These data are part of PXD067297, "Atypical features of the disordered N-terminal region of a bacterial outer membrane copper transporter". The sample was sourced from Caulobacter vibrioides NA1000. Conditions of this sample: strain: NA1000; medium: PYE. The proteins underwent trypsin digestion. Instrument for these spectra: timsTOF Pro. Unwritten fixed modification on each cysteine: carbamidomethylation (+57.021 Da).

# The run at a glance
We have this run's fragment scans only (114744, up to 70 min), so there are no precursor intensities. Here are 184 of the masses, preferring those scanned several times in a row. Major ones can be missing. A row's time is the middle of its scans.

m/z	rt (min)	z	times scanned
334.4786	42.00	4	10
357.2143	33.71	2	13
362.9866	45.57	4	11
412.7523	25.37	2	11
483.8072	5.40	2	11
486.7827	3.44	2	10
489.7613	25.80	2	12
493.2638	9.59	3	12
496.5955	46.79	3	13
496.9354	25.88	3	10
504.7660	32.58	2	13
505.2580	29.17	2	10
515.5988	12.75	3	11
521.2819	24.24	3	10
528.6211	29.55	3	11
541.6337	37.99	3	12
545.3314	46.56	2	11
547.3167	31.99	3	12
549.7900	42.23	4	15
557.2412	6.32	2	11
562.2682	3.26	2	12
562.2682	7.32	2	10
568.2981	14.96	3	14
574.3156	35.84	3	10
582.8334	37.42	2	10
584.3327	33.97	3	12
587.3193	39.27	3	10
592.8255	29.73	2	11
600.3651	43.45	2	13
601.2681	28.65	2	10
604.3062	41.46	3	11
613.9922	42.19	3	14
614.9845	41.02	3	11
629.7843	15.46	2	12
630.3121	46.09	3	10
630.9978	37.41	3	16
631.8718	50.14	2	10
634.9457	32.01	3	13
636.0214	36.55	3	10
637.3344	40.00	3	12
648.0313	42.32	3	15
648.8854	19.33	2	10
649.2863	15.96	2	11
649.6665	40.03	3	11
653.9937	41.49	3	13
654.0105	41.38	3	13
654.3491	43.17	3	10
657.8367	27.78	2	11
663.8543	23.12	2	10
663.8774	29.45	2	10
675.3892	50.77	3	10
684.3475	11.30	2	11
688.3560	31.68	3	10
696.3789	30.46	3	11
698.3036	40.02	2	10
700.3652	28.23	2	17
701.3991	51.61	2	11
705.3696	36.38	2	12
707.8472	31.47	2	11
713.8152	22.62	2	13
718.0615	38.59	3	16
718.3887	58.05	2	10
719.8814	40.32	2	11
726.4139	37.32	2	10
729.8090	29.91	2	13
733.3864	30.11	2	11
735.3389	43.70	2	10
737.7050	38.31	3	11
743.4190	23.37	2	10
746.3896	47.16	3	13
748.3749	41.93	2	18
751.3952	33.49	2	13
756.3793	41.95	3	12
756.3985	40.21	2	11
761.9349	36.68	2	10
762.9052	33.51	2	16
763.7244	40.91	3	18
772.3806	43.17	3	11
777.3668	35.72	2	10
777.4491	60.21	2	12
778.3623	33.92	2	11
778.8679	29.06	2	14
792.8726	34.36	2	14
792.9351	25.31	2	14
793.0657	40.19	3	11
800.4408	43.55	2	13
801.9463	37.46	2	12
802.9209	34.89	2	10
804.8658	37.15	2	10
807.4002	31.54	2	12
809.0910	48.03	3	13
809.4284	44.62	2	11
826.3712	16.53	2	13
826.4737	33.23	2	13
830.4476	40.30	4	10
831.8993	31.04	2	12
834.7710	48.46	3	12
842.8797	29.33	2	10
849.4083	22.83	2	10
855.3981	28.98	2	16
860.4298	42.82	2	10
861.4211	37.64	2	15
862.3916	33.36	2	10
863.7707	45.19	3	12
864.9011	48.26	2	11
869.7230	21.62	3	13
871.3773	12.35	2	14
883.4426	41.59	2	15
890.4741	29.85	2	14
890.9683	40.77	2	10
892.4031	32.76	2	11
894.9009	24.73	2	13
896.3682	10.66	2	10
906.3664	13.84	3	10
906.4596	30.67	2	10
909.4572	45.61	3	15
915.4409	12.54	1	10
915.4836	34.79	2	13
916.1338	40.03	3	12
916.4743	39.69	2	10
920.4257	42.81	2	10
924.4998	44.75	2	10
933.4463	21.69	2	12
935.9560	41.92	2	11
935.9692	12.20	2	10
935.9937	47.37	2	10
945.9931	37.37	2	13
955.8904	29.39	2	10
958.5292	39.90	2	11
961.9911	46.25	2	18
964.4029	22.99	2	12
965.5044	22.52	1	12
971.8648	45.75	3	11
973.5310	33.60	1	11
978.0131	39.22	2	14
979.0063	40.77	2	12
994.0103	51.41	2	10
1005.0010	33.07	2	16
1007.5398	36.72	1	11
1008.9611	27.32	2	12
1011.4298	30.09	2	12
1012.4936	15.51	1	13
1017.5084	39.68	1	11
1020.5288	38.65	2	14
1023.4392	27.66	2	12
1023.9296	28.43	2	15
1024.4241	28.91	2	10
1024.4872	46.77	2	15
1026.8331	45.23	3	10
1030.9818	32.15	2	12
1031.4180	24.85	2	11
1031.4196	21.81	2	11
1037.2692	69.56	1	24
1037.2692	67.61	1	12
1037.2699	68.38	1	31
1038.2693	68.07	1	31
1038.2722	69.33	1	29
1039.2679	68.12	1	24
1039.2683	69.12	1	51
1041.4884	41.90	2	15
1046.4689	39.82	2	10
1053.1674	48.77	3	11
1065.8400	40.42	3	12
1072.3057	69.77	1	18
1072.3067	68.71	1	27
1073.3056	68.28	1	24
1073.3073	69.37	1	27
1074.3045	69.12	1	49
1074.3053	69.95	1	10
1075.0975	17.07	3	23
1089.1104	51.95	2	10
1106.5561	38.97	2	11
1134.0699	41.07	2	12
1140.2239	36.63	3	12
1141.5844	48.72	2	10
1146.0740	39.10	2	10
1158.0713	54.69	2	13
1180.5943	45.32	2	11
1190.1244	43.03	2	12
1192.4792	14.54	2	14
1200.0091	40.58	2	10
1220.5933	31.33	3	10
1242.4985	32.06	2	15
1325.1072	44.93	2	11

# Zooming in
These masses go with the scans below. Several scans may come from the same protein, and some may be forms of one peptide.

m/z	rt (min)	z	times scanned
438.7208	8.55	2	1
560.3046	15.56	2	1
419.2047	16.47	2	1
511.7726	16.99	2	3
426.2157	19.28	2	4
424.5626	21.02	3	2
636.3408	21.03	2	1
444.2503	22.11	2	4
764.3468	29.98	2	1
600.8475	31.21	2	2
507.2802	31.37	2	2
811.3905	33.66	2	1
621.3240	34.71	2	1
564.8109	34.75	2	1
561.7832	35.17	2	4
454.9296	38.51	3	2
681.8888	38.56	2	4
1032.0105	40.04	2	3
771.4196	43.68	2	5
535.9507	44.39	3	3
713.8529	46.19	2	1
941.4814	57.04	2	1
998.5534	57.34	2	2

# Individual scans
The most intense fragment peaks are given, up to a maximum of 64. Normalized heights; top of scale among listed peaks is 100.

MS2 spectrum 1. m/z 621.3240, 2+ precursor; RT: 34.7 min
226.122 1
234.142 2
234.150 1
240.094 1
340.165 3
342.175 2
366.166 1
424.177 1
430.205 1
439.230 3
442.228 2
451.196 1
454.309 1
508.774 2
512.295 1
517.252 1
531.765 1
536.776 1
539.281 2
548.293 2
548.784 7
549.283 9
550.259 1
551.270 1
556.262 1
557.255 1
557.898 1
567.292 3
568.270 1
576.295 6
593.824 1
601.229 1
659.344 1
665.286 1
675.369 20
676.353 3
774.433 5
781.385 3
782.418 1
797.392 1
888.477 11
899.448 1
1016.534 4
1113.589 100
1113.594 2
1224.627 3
Peak labels: no assignments
Peptide: no confident match

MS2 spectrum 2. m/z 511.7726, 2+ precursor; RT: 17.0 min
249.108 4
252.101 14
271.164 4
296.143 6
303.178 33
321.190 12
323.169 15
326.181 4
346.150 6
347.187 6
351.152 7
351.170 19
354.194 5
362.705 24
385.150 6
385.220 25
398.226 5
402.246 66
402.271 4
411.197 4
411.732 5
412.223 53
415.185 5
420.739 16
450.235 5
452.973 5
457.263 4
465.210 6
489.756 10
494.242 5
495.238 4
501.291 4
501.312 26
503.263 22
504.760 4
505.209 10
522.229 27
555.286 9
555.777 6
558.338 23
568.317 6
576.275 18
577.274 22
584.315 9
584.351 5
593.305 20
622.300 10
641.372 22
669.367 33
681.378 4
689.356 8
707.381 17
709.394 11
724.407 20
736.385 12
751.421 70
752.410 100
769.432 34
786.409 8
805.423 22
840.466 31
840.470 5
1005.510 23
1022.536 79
Peak labels: no assignments
Peptide: no confident match

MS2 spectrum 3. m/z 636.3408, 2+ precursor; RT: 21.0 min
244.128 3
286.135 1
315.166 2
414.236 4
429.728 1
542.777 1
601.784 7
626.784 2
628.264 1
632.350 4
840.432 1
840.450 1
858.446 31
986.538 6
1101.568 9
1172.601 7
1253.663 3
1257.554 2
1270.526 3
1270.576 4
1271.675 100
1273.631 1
Peak labels: 1271.675: prec, 858.446: y7, 1101.568: y9, 1172.601: y10, 986.538: y8, 632.350: y5, 414.236: b4, 315.166: int. ADK, 840.450: b8, 840.432: y7-H2O, 429.728: y7(2+), 286.135: b3, 542.777: y9-NH3(2+)
Peptide: VADKPETVWAR
Estimated confidence: confident
Source protein: Cyclic di-GMP effector protein PopA (popA, A0A0H3C8I4)

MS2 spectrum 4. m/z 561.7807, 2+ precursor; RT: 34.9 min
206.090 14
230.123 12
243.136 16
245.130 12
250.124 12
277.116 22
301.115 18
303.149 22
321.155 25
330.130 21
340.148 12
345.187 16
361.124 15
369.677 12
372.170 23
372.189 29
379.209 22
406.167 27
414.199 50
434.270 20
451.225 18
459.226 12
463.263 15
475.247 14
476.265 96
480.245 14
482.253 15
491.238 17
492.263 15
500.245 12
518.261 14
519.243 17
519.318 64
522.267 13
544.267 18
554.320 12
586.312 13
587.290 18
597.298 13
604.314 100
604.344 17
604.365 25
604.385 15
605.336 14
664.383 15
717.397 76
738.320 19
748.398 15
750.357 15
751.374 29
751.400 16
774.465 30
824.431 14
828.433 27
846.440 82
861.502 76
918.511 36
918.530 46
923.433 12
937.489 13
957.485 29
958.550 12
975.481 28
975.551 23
Peak labels: 604.314: y5, 476.265: y4, 846.440: y7, 717.397: y6, 957.485: y8-H2O, 975.481: y8, 828.433: y7-H2O, 277.116: b2, 379.209: y3, 587.290: y5-NH3, 519.243: b4, 230.123: y4-NH3(2+), 459.226: y4-NH3
Peptide: FEELQPFGR
Estimated confidence: confident
Source protein: Ring hydroxylating dioxygenase, alpha-subunit (CCNA_03222, A0A0H3CB50)

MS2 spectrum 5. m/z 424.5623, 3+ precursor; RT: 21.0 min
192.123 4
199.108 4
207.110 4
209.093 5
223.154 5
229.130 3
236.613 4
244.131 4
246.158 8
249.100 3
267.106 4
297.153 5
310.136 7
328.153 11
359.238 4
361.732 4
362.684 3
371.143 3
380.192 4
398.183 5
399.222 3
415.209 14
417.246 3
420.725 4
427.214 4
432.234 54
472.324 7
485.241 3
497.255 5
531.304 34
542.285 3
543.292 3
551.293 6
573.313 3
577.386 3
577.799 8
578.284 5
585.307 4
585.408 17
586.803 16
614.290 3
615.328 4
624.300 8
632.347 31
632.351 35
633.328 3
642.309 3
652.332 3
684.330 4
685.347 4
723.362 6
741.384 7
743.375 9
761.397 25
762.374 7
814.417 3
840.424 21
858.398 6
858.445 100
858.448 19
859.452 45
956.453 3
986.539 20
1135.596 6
Same neutral mass as scan 3, in a different charge state and at about the same time. Recurring here: that scan's y5, y7 and y8.
Peak labels: 858.445: y7, 432.234: y3, 859.452: y7 isotope, 632.351: y5, 531.304: y4, 761.397: y6, 840.424: y7-H2O, 986.539: y8, 586.803: y10(2+), 415.209: y3-NH3, 743.375: y6-H2O, 577.799: y10-H2O(2+), 246.158: y2, 741.384: b7, 723.362: b7-H2O, 551.293: y9(2+), 578.284: y10-NH3(2+), 420.725: b8(2+), 615.328: y5-NH3, 244.131: int. DK, 199.108: b4-NH3(2+), 542.285: y9-H2O(2+), 229.130: y2-NH3, 362.684: b7-NH3(2+)
Peptide: VADKPETVWAR
Estimated confidence: confident
Source protein: Cyclic di-GMP effector protein PopA (popA, A0A0H3C8I4)

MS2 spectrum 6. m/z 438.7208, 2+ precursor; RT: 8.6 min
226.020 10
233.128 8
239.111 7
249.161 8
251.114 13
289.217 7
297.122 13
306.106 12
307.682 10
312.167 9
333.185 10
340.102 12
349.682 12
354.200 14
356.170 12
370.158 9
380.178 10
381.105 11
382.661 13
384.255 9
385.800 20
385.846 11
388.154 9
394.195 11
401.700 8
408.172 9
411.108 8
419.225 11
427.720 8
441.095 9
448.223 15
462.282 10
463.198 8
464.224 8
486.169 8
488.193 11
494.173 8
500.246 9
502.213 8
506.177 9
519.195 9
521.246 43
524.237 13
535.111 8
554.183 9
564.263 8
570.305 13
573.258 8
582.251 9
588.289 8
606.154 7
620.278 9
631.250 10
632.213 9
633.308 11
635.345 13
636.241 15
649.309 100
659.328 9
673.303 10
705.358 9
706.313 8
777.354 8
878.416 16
Peak labels: 649.309: y6, 521.246: y5, 333.185: y3, 380.178: y7-H2O(2+), 464.224: y4, 777.354: y7
Peptide: VQQGMASR
Estimated confidence: confident
Source protein: Ring hydroxylating dioxygenase, alpha-subunit (CCNA_03222, A0A0H3CB50)

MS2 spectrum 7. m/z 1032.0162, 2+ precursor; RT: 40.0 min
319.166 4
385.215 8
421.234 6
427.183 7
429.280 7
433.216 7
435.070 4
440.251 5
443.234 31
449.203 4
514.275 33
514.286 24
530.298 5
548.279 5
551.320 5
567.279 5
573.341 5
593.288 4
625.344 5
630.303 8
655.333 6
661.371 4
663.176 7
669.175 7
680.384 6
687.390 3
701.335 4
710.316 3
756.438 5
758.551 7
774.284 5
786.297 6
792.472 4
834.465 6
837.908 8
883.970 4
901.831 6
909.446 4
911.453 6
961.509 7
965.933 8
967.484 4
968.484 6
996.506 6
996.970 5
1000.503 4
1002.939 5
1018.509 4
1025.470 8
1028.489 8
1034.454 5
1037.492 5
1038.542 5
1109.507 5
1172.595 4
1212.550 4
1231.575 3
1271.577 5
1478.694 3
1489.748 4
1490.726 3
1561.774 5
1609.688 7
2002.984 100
Peak labels: no assignments
Peptide: unidentified

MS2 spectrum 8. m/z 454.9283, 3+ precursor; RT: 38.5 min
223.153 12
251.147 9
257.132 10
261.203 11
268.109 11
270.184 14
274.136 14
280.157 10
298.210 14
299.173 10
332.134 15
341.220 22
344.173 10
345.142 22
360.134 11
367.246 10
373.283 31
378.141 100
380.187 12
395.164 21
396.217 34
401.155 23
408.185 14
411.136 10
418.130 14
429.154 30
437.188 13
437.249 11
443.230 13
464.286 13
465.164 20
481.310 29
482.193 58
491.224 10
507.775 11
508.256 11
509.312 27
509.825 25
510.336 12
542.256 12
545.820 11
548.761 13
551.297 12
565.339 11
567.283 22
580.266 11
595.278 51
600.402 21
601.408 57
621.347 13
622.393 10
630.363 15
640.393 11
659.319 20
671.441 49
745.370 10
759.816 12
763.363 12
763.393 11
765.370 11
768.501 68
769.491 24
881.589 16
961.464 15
Peak labels: 768.501: y7, 482.193: b4, 595.278: b5, 671.441: y6, 373.283: y3, 509.825: y9(2+), 345.142: b3, 341.220: int. LNL, 567.283: a5, 395.164: int. QEH, 600.402: y5, 465.164: b4-NH3, 881.589: y8, 763.363: b7, 565.339: y10-H2O(2+), 299.173: int. ALN, 622.393: int. PALNLL, 745.370: b7-H2O
Peptide: SQEHLPALNLLK
Estimated confidence: confident
Source protein: Phospho-N-acetylmuramoyl-pentapeptide-transferase (mraY, B8H097)

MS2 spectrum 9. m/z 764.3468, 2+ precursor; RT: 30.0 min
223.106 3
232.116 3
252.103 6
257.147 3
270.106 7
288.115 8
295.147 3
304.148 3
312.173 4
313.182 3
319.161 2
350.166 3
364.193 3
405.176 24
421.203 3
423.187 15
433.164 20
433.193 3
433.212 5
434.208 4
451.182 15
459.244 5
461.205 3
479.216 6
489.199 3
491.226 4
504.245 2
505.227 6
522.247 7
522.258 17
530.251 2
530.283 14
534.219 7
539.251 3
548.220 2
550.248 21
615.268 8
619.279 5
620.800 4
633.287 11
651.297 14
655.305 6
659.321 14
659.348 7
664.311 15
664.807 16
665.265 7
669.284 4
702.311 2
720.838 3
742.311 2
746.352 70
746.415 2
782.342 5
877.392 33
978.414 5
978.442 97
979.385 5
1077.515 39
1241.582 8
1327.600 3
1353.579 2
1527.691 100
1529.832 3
Peak labels: 1527.691: prec, 978.442: y8, 746.352: y6, 1077.515: y9, 877.392: y7, 550.248: b5, 433.164: b4-H2O, 664.807: y11(2+) isotope, 423.187: a4, 451.182: b4, 664.311: y11(2+), 651.297: b6, 530.283: y4, 659.321: y5, 633.287: b6-H2O, 288.115: b3, 270.106: b3-H2O, 655.305: y11-H2O(2+), 459.244: y3, 782.342: b7, 312.173: y2, 620.800: y10(2+), 295.147: y2-NH3, 539.251: y9(2+), 1327.600: y11, 530.251: y9-H2O(2+), 1353.579: b12
Peptide: AESYVTMSEAFHR
Estimated confidence: confident
Source protein: Cyclic di-GMP effector protein PopA (popA, A0A0H3C8I4)

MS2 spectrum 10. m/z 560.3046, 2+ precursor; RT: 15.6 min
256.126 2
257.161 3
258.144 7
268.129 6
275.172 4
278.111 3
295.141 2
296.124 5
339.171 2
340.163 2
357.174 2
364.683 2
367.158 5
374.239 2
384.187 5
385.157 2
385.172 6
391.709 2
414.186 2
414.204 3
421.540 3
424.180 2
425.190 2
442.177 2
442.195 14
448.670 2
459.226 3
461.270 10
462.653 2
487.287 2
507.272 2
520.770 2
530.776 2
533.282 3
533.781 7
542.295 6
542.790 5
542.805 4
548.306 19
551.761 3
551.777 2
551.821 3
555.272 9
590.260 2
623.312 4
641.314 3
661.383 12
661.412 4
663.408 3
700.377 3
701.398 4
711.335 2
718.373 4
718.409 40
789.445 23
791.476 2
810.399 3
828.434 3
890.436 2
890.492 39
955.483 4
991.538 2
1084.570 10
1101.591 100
Peak labels: 718.409: y7, 890.492: y9, 789.445: y8, 548.306: y5, 442.195: b5-NH3, 661.383: y6, 461.270: y4, 555.272: b6-NH3, 258.144: y2-NH3, 385.172: b4-NH3, 384.187: b4-H2O, 275.172: y2, 955.483: b10-H2O, 257.161: y2-H2O, 641.314: b7-H2O, 459.226: b5, 374.239: y3, 991.538: y10
Peptide: QTTAGLSSVQK
Estimated confidence: confident
Source protein: Phospho-N-acetylmuramoyl-pentapeptide-transferase (mraY, B8H097)

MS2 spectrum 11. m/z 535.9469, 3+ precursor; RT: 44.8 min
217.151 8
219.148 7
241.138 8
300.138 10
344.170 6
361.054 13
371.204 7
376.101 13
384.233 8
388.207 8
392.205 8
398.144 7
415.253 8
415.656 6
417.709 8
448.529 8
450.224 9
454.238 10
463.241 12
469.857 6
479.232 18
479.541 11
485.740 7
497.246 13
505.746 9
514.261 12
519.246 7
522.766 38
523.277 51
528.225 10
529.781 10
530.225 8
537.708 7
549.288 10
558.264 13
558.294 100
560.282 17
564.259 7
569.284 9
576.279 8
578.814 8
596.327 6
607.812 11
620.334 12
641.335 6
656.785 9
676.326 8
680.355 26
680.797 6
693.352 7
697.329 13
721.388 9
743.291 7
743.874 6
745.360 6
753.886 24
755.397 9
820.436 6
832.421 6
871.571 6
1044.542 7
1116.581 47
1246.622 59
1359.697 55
Peak labels: 558.294: y9(2+), 1246.622: y10, 1359.697: y11, 522.766: y8(2+), 680.355: y11(2+), 753.886: y12(2+), 560.282: y4, 697.329: y5, 463.241: int. FLMA, 514.261: y8-NH3(2+), 300.138: int. MAP, 549.288: y9-H2O(2+), 417.709: y6(2+), 388.207: int. IHH, 1044.542: y8, 219.148: a2, 745.360: y12-NH3(2+)
Peptide: VFLMAPIHHHFEK
Estimated confidence: confident
Source protein: Phospho-N-acetylmuramoyl-pentapeptide-transferase (mraY, B8H097)

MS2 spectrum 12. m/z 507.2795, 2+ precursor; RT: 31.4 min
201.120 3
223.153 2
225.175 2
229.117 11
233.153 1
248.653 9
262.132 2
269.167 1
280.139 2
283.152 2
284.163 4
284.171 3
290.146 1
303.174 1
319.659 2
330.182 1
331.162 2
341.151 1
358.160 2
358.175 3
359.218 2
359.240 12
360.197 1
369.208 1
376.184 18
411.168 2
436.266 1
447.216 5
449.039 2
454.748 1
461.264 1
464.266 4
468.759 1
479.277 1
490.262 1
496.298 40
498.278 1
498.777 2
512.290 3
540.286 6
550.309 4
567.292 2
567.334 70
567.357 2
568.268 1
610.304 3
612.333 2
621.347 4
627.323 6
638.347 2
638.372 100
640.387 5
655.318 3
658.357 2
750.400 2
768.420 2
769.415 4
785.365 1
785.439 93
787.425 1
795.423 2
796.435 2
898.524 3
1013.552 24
Peak labels: 638.372: y6, 785.439: y7, 567.334: y5, 496.298: y4, 1013.552: prec, 376.184: b3, 359.240: y3, 229.117: b2, 248.653: y4(2+), 627.323: a6, 550.309: y5-NH3, 621.347: y6-NH3, 358.175: b3-H2O, 284.171: y5(2+), 655.318: b6, 898.524: y8, 280.139: int. AAH, 768.420: y7-NH3, 290.146: int. FAA, 498.278: prec-H2O(2+)
Peptide: DLFAAHLAR
Estimated confidence: confident
Source protein: Cyclic di-GMP effector protein PopA (popA, A0A0H3C8I4)

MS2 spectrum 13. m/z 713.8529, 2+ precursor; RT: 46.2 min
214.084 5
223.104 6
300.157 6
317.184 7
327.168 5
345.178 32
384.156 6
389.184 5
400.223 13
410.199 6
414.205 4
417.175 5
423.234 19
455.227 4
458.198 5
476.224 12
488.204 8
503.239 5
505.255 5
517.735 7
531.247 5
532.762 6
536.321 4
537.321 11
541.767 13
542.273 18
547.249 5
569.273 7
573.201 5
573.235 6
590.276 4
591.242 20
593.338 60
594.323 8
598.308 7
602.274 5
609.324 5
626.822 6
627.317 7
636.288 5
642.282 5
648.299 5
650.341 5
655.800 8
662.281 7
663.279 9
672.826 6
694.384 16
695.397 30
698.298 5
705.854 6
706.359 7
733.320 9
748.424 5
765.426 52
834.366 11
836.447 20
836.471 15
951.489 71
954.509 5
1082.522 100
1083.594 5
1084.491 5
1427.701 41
Peak labels: 1082.522: y10, 951.489: y9, 593.338: y5, 765.426: y7, 345.178: b4, 591.242: b6, 423.234: y3, 694.384: y6, 836.471: y8, 541.767: y10(2+), 476.224: b5, 834.366: b9, 733.320: b8, 598.308: y11(2+), 662.281: b7, 317.184: a4, 532.762: y10-H2O(2+), 573.235: b6-H2O, 626.822: y12(2+), 327.168: b4-H2O, 214.084: b3-H2O, 389.184: int. SGLM, 458.198: b5-H2O, 536.321: y4
Peptide: SSGLMDAATGLFTR
Estimated confidence: confident
Source protein: Cyclic di-GMP effector protein PopA (popA, A0A0H3C8I4)

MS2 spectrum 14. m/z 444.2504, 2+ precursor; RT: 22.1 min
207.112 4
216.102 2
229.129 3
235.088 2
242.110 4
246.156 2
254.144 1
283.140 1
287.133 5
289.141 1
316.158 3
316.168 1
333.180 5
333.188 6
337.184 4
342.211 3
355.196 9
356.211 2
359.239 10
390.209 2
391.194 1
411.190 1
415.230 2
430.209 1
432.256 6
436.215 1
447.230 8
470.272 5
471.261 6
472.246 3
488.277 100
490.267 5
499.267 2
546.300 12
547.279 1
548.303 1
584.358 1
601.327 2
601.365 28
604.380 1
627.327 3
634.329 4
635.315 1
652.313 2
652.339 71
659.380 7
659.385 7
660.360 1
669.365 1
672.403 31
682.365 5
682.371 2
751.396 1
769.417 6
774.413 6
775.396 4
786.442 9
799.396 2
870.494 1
Peak labels: 488.277: y4, 672.403: y6, 601.365: y5, 359.239: y3, 786.442: y7, 471.261: y4-NH3, 769.417: y7-NH3, 470.272: y4-H2O, 287.133: b3, 342.211: y3-NH3, 229.129: y2-NH3, 246.156: y2, 216.102: b2
Peptide: TNAIELAR
Estimated confidence: confident
Source protein: DUF3253 domain-containing protein (CCNA_03897, A0A0H3ICZ1)
Probably mixed in: IDIVGNTR [z=2] - 390.209: y3, 447.230: y4, 546.300: y5, 659.380: y6, 774.413: y7

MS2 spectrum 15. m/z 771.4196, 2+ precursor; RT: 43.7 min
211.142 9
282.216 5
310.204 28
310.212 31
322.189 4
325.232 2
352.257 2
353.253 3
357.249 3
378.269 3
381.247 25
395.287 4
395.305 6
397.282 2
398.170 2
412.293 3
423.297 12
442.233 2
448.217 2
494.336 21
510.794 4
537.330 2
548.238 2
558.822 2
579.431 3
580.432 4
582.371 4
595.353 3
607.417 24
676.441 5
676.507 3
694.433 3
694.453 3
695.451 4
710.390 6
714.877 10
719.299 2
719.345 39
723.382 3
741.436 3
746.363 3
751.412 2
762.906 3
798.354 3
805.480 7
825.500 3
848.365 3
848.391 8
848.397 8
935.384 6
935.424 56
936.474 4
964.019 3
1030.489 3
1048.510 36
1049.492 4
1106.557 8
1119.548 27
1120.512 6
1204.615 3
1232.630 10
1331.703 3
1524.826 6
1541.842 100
Peak labels: 1541.842: prec, 935.424: y8, 719.345: y6, 1048.510: y9, 310.212: b3, 1119.548: y10, 607.417: b6, 494.336: b5, 423.297: b4, 714.877: y13(2+), 1232.630: y11, 211.142: b2, 848.391: y7, 805.480: b8-H2O, 395.305: a4, 676.441: b7-H2O, 282.216: a3, 322.189: y2, 694.453: b7, 1331.703: y12, 762.906: prec-NH3(2+), 1030.489: y9-H2O, 398.170: int. PNAD, 397.282: int. VIAI
Peptide: LPVIAISEPNADFR
Estimated confidence: confident
Source protein: Cyclic di-GMP effector protein PopA (popA, A0A0H3C8I4)

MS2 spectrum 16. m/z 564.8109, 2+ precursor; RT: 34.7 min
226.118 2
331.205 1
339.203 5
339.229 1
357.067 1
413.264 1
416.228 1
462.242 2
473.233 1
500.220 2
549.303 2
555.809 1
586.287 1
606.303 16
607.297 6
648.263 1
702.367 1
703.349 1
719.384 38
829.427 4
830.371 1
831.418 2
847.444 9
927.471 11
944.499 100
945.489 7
Peak labels: 944.499: y9, 719.384: y7, 606.303: y6, 927.471: y9-NH3, 847.444: y8, 339.203: int. IPQ, 829.427: y8-H2O, 226.118: int. PQ, 462.242: y4, 555.809: prec-H2O(2+), 331.205: y3, 702.367: y7-NH3
Peptide: AIPQIGSMVGR
Estimated confidence: confident
Source protein: Cyclic di-GMP effector protein PopA (popA, A0A0H3C8I4)

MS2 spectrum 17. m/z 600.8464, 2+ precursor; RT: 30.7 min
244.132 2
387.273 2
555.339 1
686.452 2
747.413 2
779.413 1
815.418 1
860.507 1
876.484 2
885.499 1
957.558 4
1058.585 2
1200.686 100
Peak labels: 1200.686: prec, 957.558: y8, 747.413: y6, 387.273: y3, 860.507: y7
Peptide: SRPLSICVLR
Estimated confidence: fairly confident
Source protein: Cyclic di-GMP effector protein PopA (popA, A0A0H3C8I4)

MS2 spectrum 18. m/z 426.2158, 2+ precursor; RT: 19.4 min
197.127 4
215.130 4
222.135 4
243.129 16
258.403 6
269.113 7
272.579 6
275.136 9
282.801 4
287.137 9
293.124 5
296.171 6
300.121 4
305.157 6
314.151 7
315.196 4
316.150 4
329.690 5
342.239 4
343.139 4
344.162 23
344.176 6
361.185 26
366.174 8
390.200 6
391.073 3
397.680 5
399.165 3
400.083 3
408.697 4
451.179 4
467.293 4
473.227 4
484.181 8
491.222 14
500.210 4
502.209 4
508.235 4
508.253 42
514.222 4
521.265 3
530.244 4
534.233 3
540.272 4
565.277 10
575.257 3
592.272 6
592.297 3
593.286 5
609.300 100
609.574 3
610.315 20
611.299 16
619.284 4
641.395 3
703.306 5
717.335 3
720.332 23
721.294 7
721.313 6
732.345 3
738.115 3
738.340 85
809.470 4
Peak labels: 609.300: y5, 738.340: y6, 508.253: y4, 361.185: y3, 720.332: y6-H2O, 344.162: y3-NH3, 491.222: y4-NH3, 287.137: y2-NH3, 721.313: y6-NH3, 305.157: y5(2+), 344.176: b3, 592.272: y5-NH3
Peptide: LETFGER
Estimated confidence: confident
Source protein: Cyclic di-GMP effector protein PopA (popA, A0A0H3C8I4)

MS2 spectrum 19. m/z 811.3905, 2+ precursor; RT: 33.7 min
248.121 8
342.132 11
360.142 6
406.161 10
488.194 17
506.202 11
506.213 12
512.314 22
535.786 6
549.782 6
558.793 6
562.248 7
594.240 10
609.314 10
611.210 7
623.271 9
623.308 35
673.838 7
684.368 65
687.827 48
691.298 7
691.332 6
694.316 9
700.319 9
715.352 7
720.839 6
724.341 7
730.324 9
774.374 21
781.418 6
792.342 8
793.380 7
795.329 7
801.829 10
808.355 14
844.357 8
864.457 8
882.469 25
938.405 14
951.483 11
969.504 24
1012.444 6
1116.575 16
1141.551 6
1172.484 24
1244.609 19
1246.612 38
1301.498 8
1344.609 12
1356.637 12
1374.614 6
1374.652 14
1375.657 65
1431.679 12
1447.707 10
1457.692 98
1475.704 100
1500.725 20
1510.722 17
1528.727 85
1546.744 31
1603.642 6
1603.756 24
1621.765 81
Peak labels: 1475.704: b13, 1457.692: b13-H2O, 1528.727: b14-H2O, 1621.765: prec, 684.368: b6, 687.827: b12(2+), 623.308: b11(2+), 1546.744: b14, 882.469: b8, 969.504: b9, 512.314: b4, 488.194: y5-H2O, 1116.575: b10, 1374.652: b12, 938.405: y9, 1356.637: b12-H2O, 506.213: y5, 951.483: b9-H2O, 342.132: int. EET-H2O, 406.161: int. FEE, 1447.707: a13, 248.121: y3, 864.457: b8-H2O, 691.298: int. PTSFEE, 562.248: int. PTSFE, 558.793: b10(2+), 781.418: b7, 549.782: b10-H2O(2+), 360.142: int. EET
Peptide: LRLEGDPTSFEETAG
Estimated confidence: confident
Source protein: DUF3253 domain-containing protein (CCNA_03897, A0A0H3ICZ1)

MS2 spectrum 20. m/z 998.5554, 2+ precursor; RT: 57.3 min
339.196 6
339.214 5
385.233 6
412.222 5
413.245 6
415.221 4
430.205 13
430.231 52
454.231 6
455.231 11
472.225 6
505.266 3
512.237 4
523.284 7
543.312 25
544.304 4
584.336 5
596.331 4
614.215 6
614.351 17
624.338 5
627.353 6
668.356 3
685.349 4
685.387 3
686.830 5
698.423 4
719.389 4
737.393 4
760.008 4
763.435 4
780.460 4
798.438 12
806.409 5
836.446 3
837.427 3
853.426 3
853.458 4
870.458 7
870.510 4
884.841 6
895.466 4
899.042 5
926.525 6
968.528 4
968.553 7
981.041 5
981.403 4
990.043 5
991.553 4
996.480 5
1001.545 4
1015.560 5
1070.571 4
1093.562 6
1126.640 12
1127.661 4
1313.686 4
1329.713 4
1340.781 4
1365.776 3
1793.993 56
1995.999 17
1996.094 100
Peak labels: 1996.094: prec, 1793.993: y17, 430.231: y4, 543.312: y5, 614.351: y6, 1126.640: y11, 870.458: b8, 523.284: b5-H2O, 454.231: int. PIQD, 926.525: y9, 413.245: b4, 990.043: prec-NH3(2+), 412.222: y4-H2O, 596.331: y6-H2O, 780.460: y8-H2O, 719.389: y14-H2O(2+), 1070.571: b10, 1340.781: y13, 668.356: y7-NH3, 685.387: y7, 853.426: b8-NH3
Peptide: TTPIQDTILSQLAALPEGK
Estimated confidence: confident
Source protein: DUF3253 domain-containing protein (CCNA_03897, A0A0H3ICZ1)

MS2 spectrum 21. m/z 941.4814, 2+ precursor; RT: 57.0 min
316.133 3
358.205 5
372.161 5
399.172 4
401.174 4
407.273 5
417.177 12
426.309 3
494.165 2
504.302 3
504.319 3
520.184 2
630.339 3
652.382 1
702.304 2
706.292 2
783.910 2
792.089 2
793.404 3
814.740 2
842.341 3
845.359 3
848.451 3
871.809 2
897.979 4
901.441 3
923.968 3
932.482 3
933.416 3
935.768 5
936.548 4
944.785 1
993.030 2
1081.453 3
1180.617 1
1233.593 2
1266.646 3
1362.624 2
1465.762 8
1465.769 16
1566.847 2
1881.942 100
Peak labels: 1881.942: prec, 1465.769: y13, 417.177: b4, 407.273: y3, 897.979: y16(2+), 399.172: b4-H2O, 932.482: prec-H2O(2+), 504.319: y4, 316.133: b3, 783.910: y14(2+), 1566.847: y14, 702.304: b7
Peptide: SPMTPGMETSLVFPIFK
Estimated confidence: fairly confident
Source protein: Phospho-N-acetylmuramoyl-pentapeptide-transferase (mraY, B8H097)

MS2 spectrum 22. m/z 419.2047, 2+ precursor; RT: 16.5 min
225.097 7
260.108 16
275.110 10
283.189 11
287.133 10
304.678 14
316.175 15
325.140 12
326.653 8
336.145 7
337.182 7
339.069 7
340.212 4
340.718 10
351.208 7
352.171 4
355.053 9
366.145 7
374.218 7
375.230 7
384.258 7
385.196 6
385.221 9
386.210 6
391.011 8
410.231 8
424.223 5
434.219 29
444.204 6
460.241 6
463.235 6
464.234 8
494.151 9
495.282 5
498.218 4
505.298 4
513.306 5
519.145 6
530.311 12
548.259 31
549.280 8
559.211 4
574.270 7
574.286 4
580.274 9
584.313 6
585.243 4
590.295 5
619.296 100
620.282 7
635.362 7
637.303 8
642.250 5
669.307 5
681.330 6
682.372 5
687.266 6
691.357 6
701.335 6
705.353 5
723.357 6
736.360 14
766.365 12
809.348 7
Peak labels: 619.296: y5, 548.259: y4, 434.219: y3, 766.365: y6
Peptide: AFANVCR
Estimated confidence: leaning
Source protein: Ring hydroxylating dioxygenase, alpha-subunit (CCNA_03222, A0A0H3CB50), if the peptide is right

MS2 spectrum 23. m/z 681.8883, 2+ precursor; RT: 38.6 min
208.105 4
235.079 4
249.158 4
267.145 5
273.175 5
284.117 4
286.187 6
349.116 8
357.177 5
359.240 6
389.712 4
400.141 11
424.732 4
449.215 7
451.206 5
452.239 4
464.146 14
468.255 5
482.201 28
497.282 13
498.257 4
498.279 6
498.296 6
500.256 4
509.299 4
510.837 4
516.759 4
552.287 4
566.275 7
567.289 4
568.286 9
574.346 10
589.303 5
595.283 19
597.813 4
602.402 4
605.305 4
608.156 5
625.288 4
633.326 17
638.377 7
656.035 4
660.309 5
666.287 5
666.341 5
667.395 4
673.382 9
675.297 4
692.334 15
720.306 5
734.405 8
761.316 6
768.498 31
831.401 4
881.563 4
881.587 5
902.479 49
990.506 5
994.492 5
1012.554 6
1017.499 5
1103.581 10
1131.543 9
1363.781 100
The same neutral mass as scan 8, at another charge and at about the same time. The peaks in common include that scan's b4, b5, y7 and y8.
Peak labels: 768.498: y7, 482.201: b4, 595.283: b5, 692.334: b6, 574.346: y10(2+), 1103.581: b10, 673.382: prec-NH3(2+), 638.377: y11(2+), 990.506: b9, 881.587: y8, 552.287: b10(2+), 567.289: a5, 675.297: b6-NH3
Peptide: SQEHLPALNLLK
Estimated confidence: confident
Source protein: Phospho-N-acetylmuramoyl-pentapeptide-transferase (mraY, B8H097)

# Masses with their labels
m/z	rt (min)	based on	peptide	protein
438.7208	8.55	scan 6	VQQGMASR	Ring hydroxylating dioxygenase, alpha-subunit (A0A0H3CB50)
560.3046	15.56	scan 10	QTTAGLSSVQK	mraY
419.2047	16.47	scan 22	AFANVCR (uncertain)	Ring hydroxylating dioxygenase, alpha-subunit (A0A0H3CB50), if the peptide is right
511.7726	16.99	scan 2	no label	-
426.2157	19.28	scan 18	LETFGER	popA
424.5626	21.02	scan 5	VADKPETVWAR	popA
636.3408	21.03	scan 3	VADKPETVWAR	popA
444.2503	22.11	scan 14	TNAIELAR	DUF3253 domain-containing protein (A0A0H3ICZ1)
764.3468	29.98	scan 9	AESYVTMSEAFHR	popA
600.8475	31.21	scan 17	SRPLSICVLR	popA
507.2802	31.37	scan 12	DLFAAHLAR	popA
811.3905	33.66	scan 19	LRLEGDPTSFEETAG	DUF3253 domain-containing protein (A0A0H3ICZ1)
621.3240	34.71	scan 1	no label	-
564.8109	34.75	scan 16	AIPQIGSMVGR	popA
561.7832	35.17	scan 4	FEELQPFGR	Ring hydroxylating dioxygenase, alpha-subunit (A0A0H3CB50)
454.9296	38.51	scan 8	SQEHLPALNLLK	mraY
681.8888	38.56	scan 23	SQEHLPALNLLK	mraY
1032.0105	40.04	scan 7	no label	-
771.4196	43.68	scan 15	LPVIAISEPNADFR	popA
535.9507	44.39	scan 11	VFLMAPIHHHFEK	mraY
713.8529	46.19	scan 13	SSGLMDAATGLFTR	popA
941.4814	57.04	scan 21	SPMTPGMETSLVFPIFK	mraY
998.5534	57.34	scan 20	TTPIQDTILSQLAALPEGK	DUF3253 domain-containing protein (A0A0H3ICZ1)

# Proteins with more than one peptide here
- Scans 3, 5, 9, 12, 13, 15, 16, 17 and 18: 8 peptides of Cyclic di-GMP effector protein PopA (popA, A0A0H3C8I4). These scans cover residues 79-92, 130-136, 232-244, 285-307, 316-336 and 344-354 of its 441 residues.
- Scans 4 and 6: 2 peptides of Ring hydroxylating dioxygenase, alpha-subunit (CCNA_03222, A0A0H3CB50). These scans cover residues 196-204 and 360-367 of its 404 residues. Scan 22 may belong here too.
- Scans 8, 10, 11, 21 and 23: 4 peptides of Phospho-N-acetylmuramoyl-pentapeptide-transferase (mraY, B8H097). These scans cover residues 12-23, 128-138, 160-176 and 328-340 of its 370 residues.
- Scans 14, 19 and 20: 3 peptides of DUF3253 domain-containing protein (CCNA_03897, A0A0H3ICZ1). These scans cover residues 2-20, 45-52 and 78-92 of its 95 residues.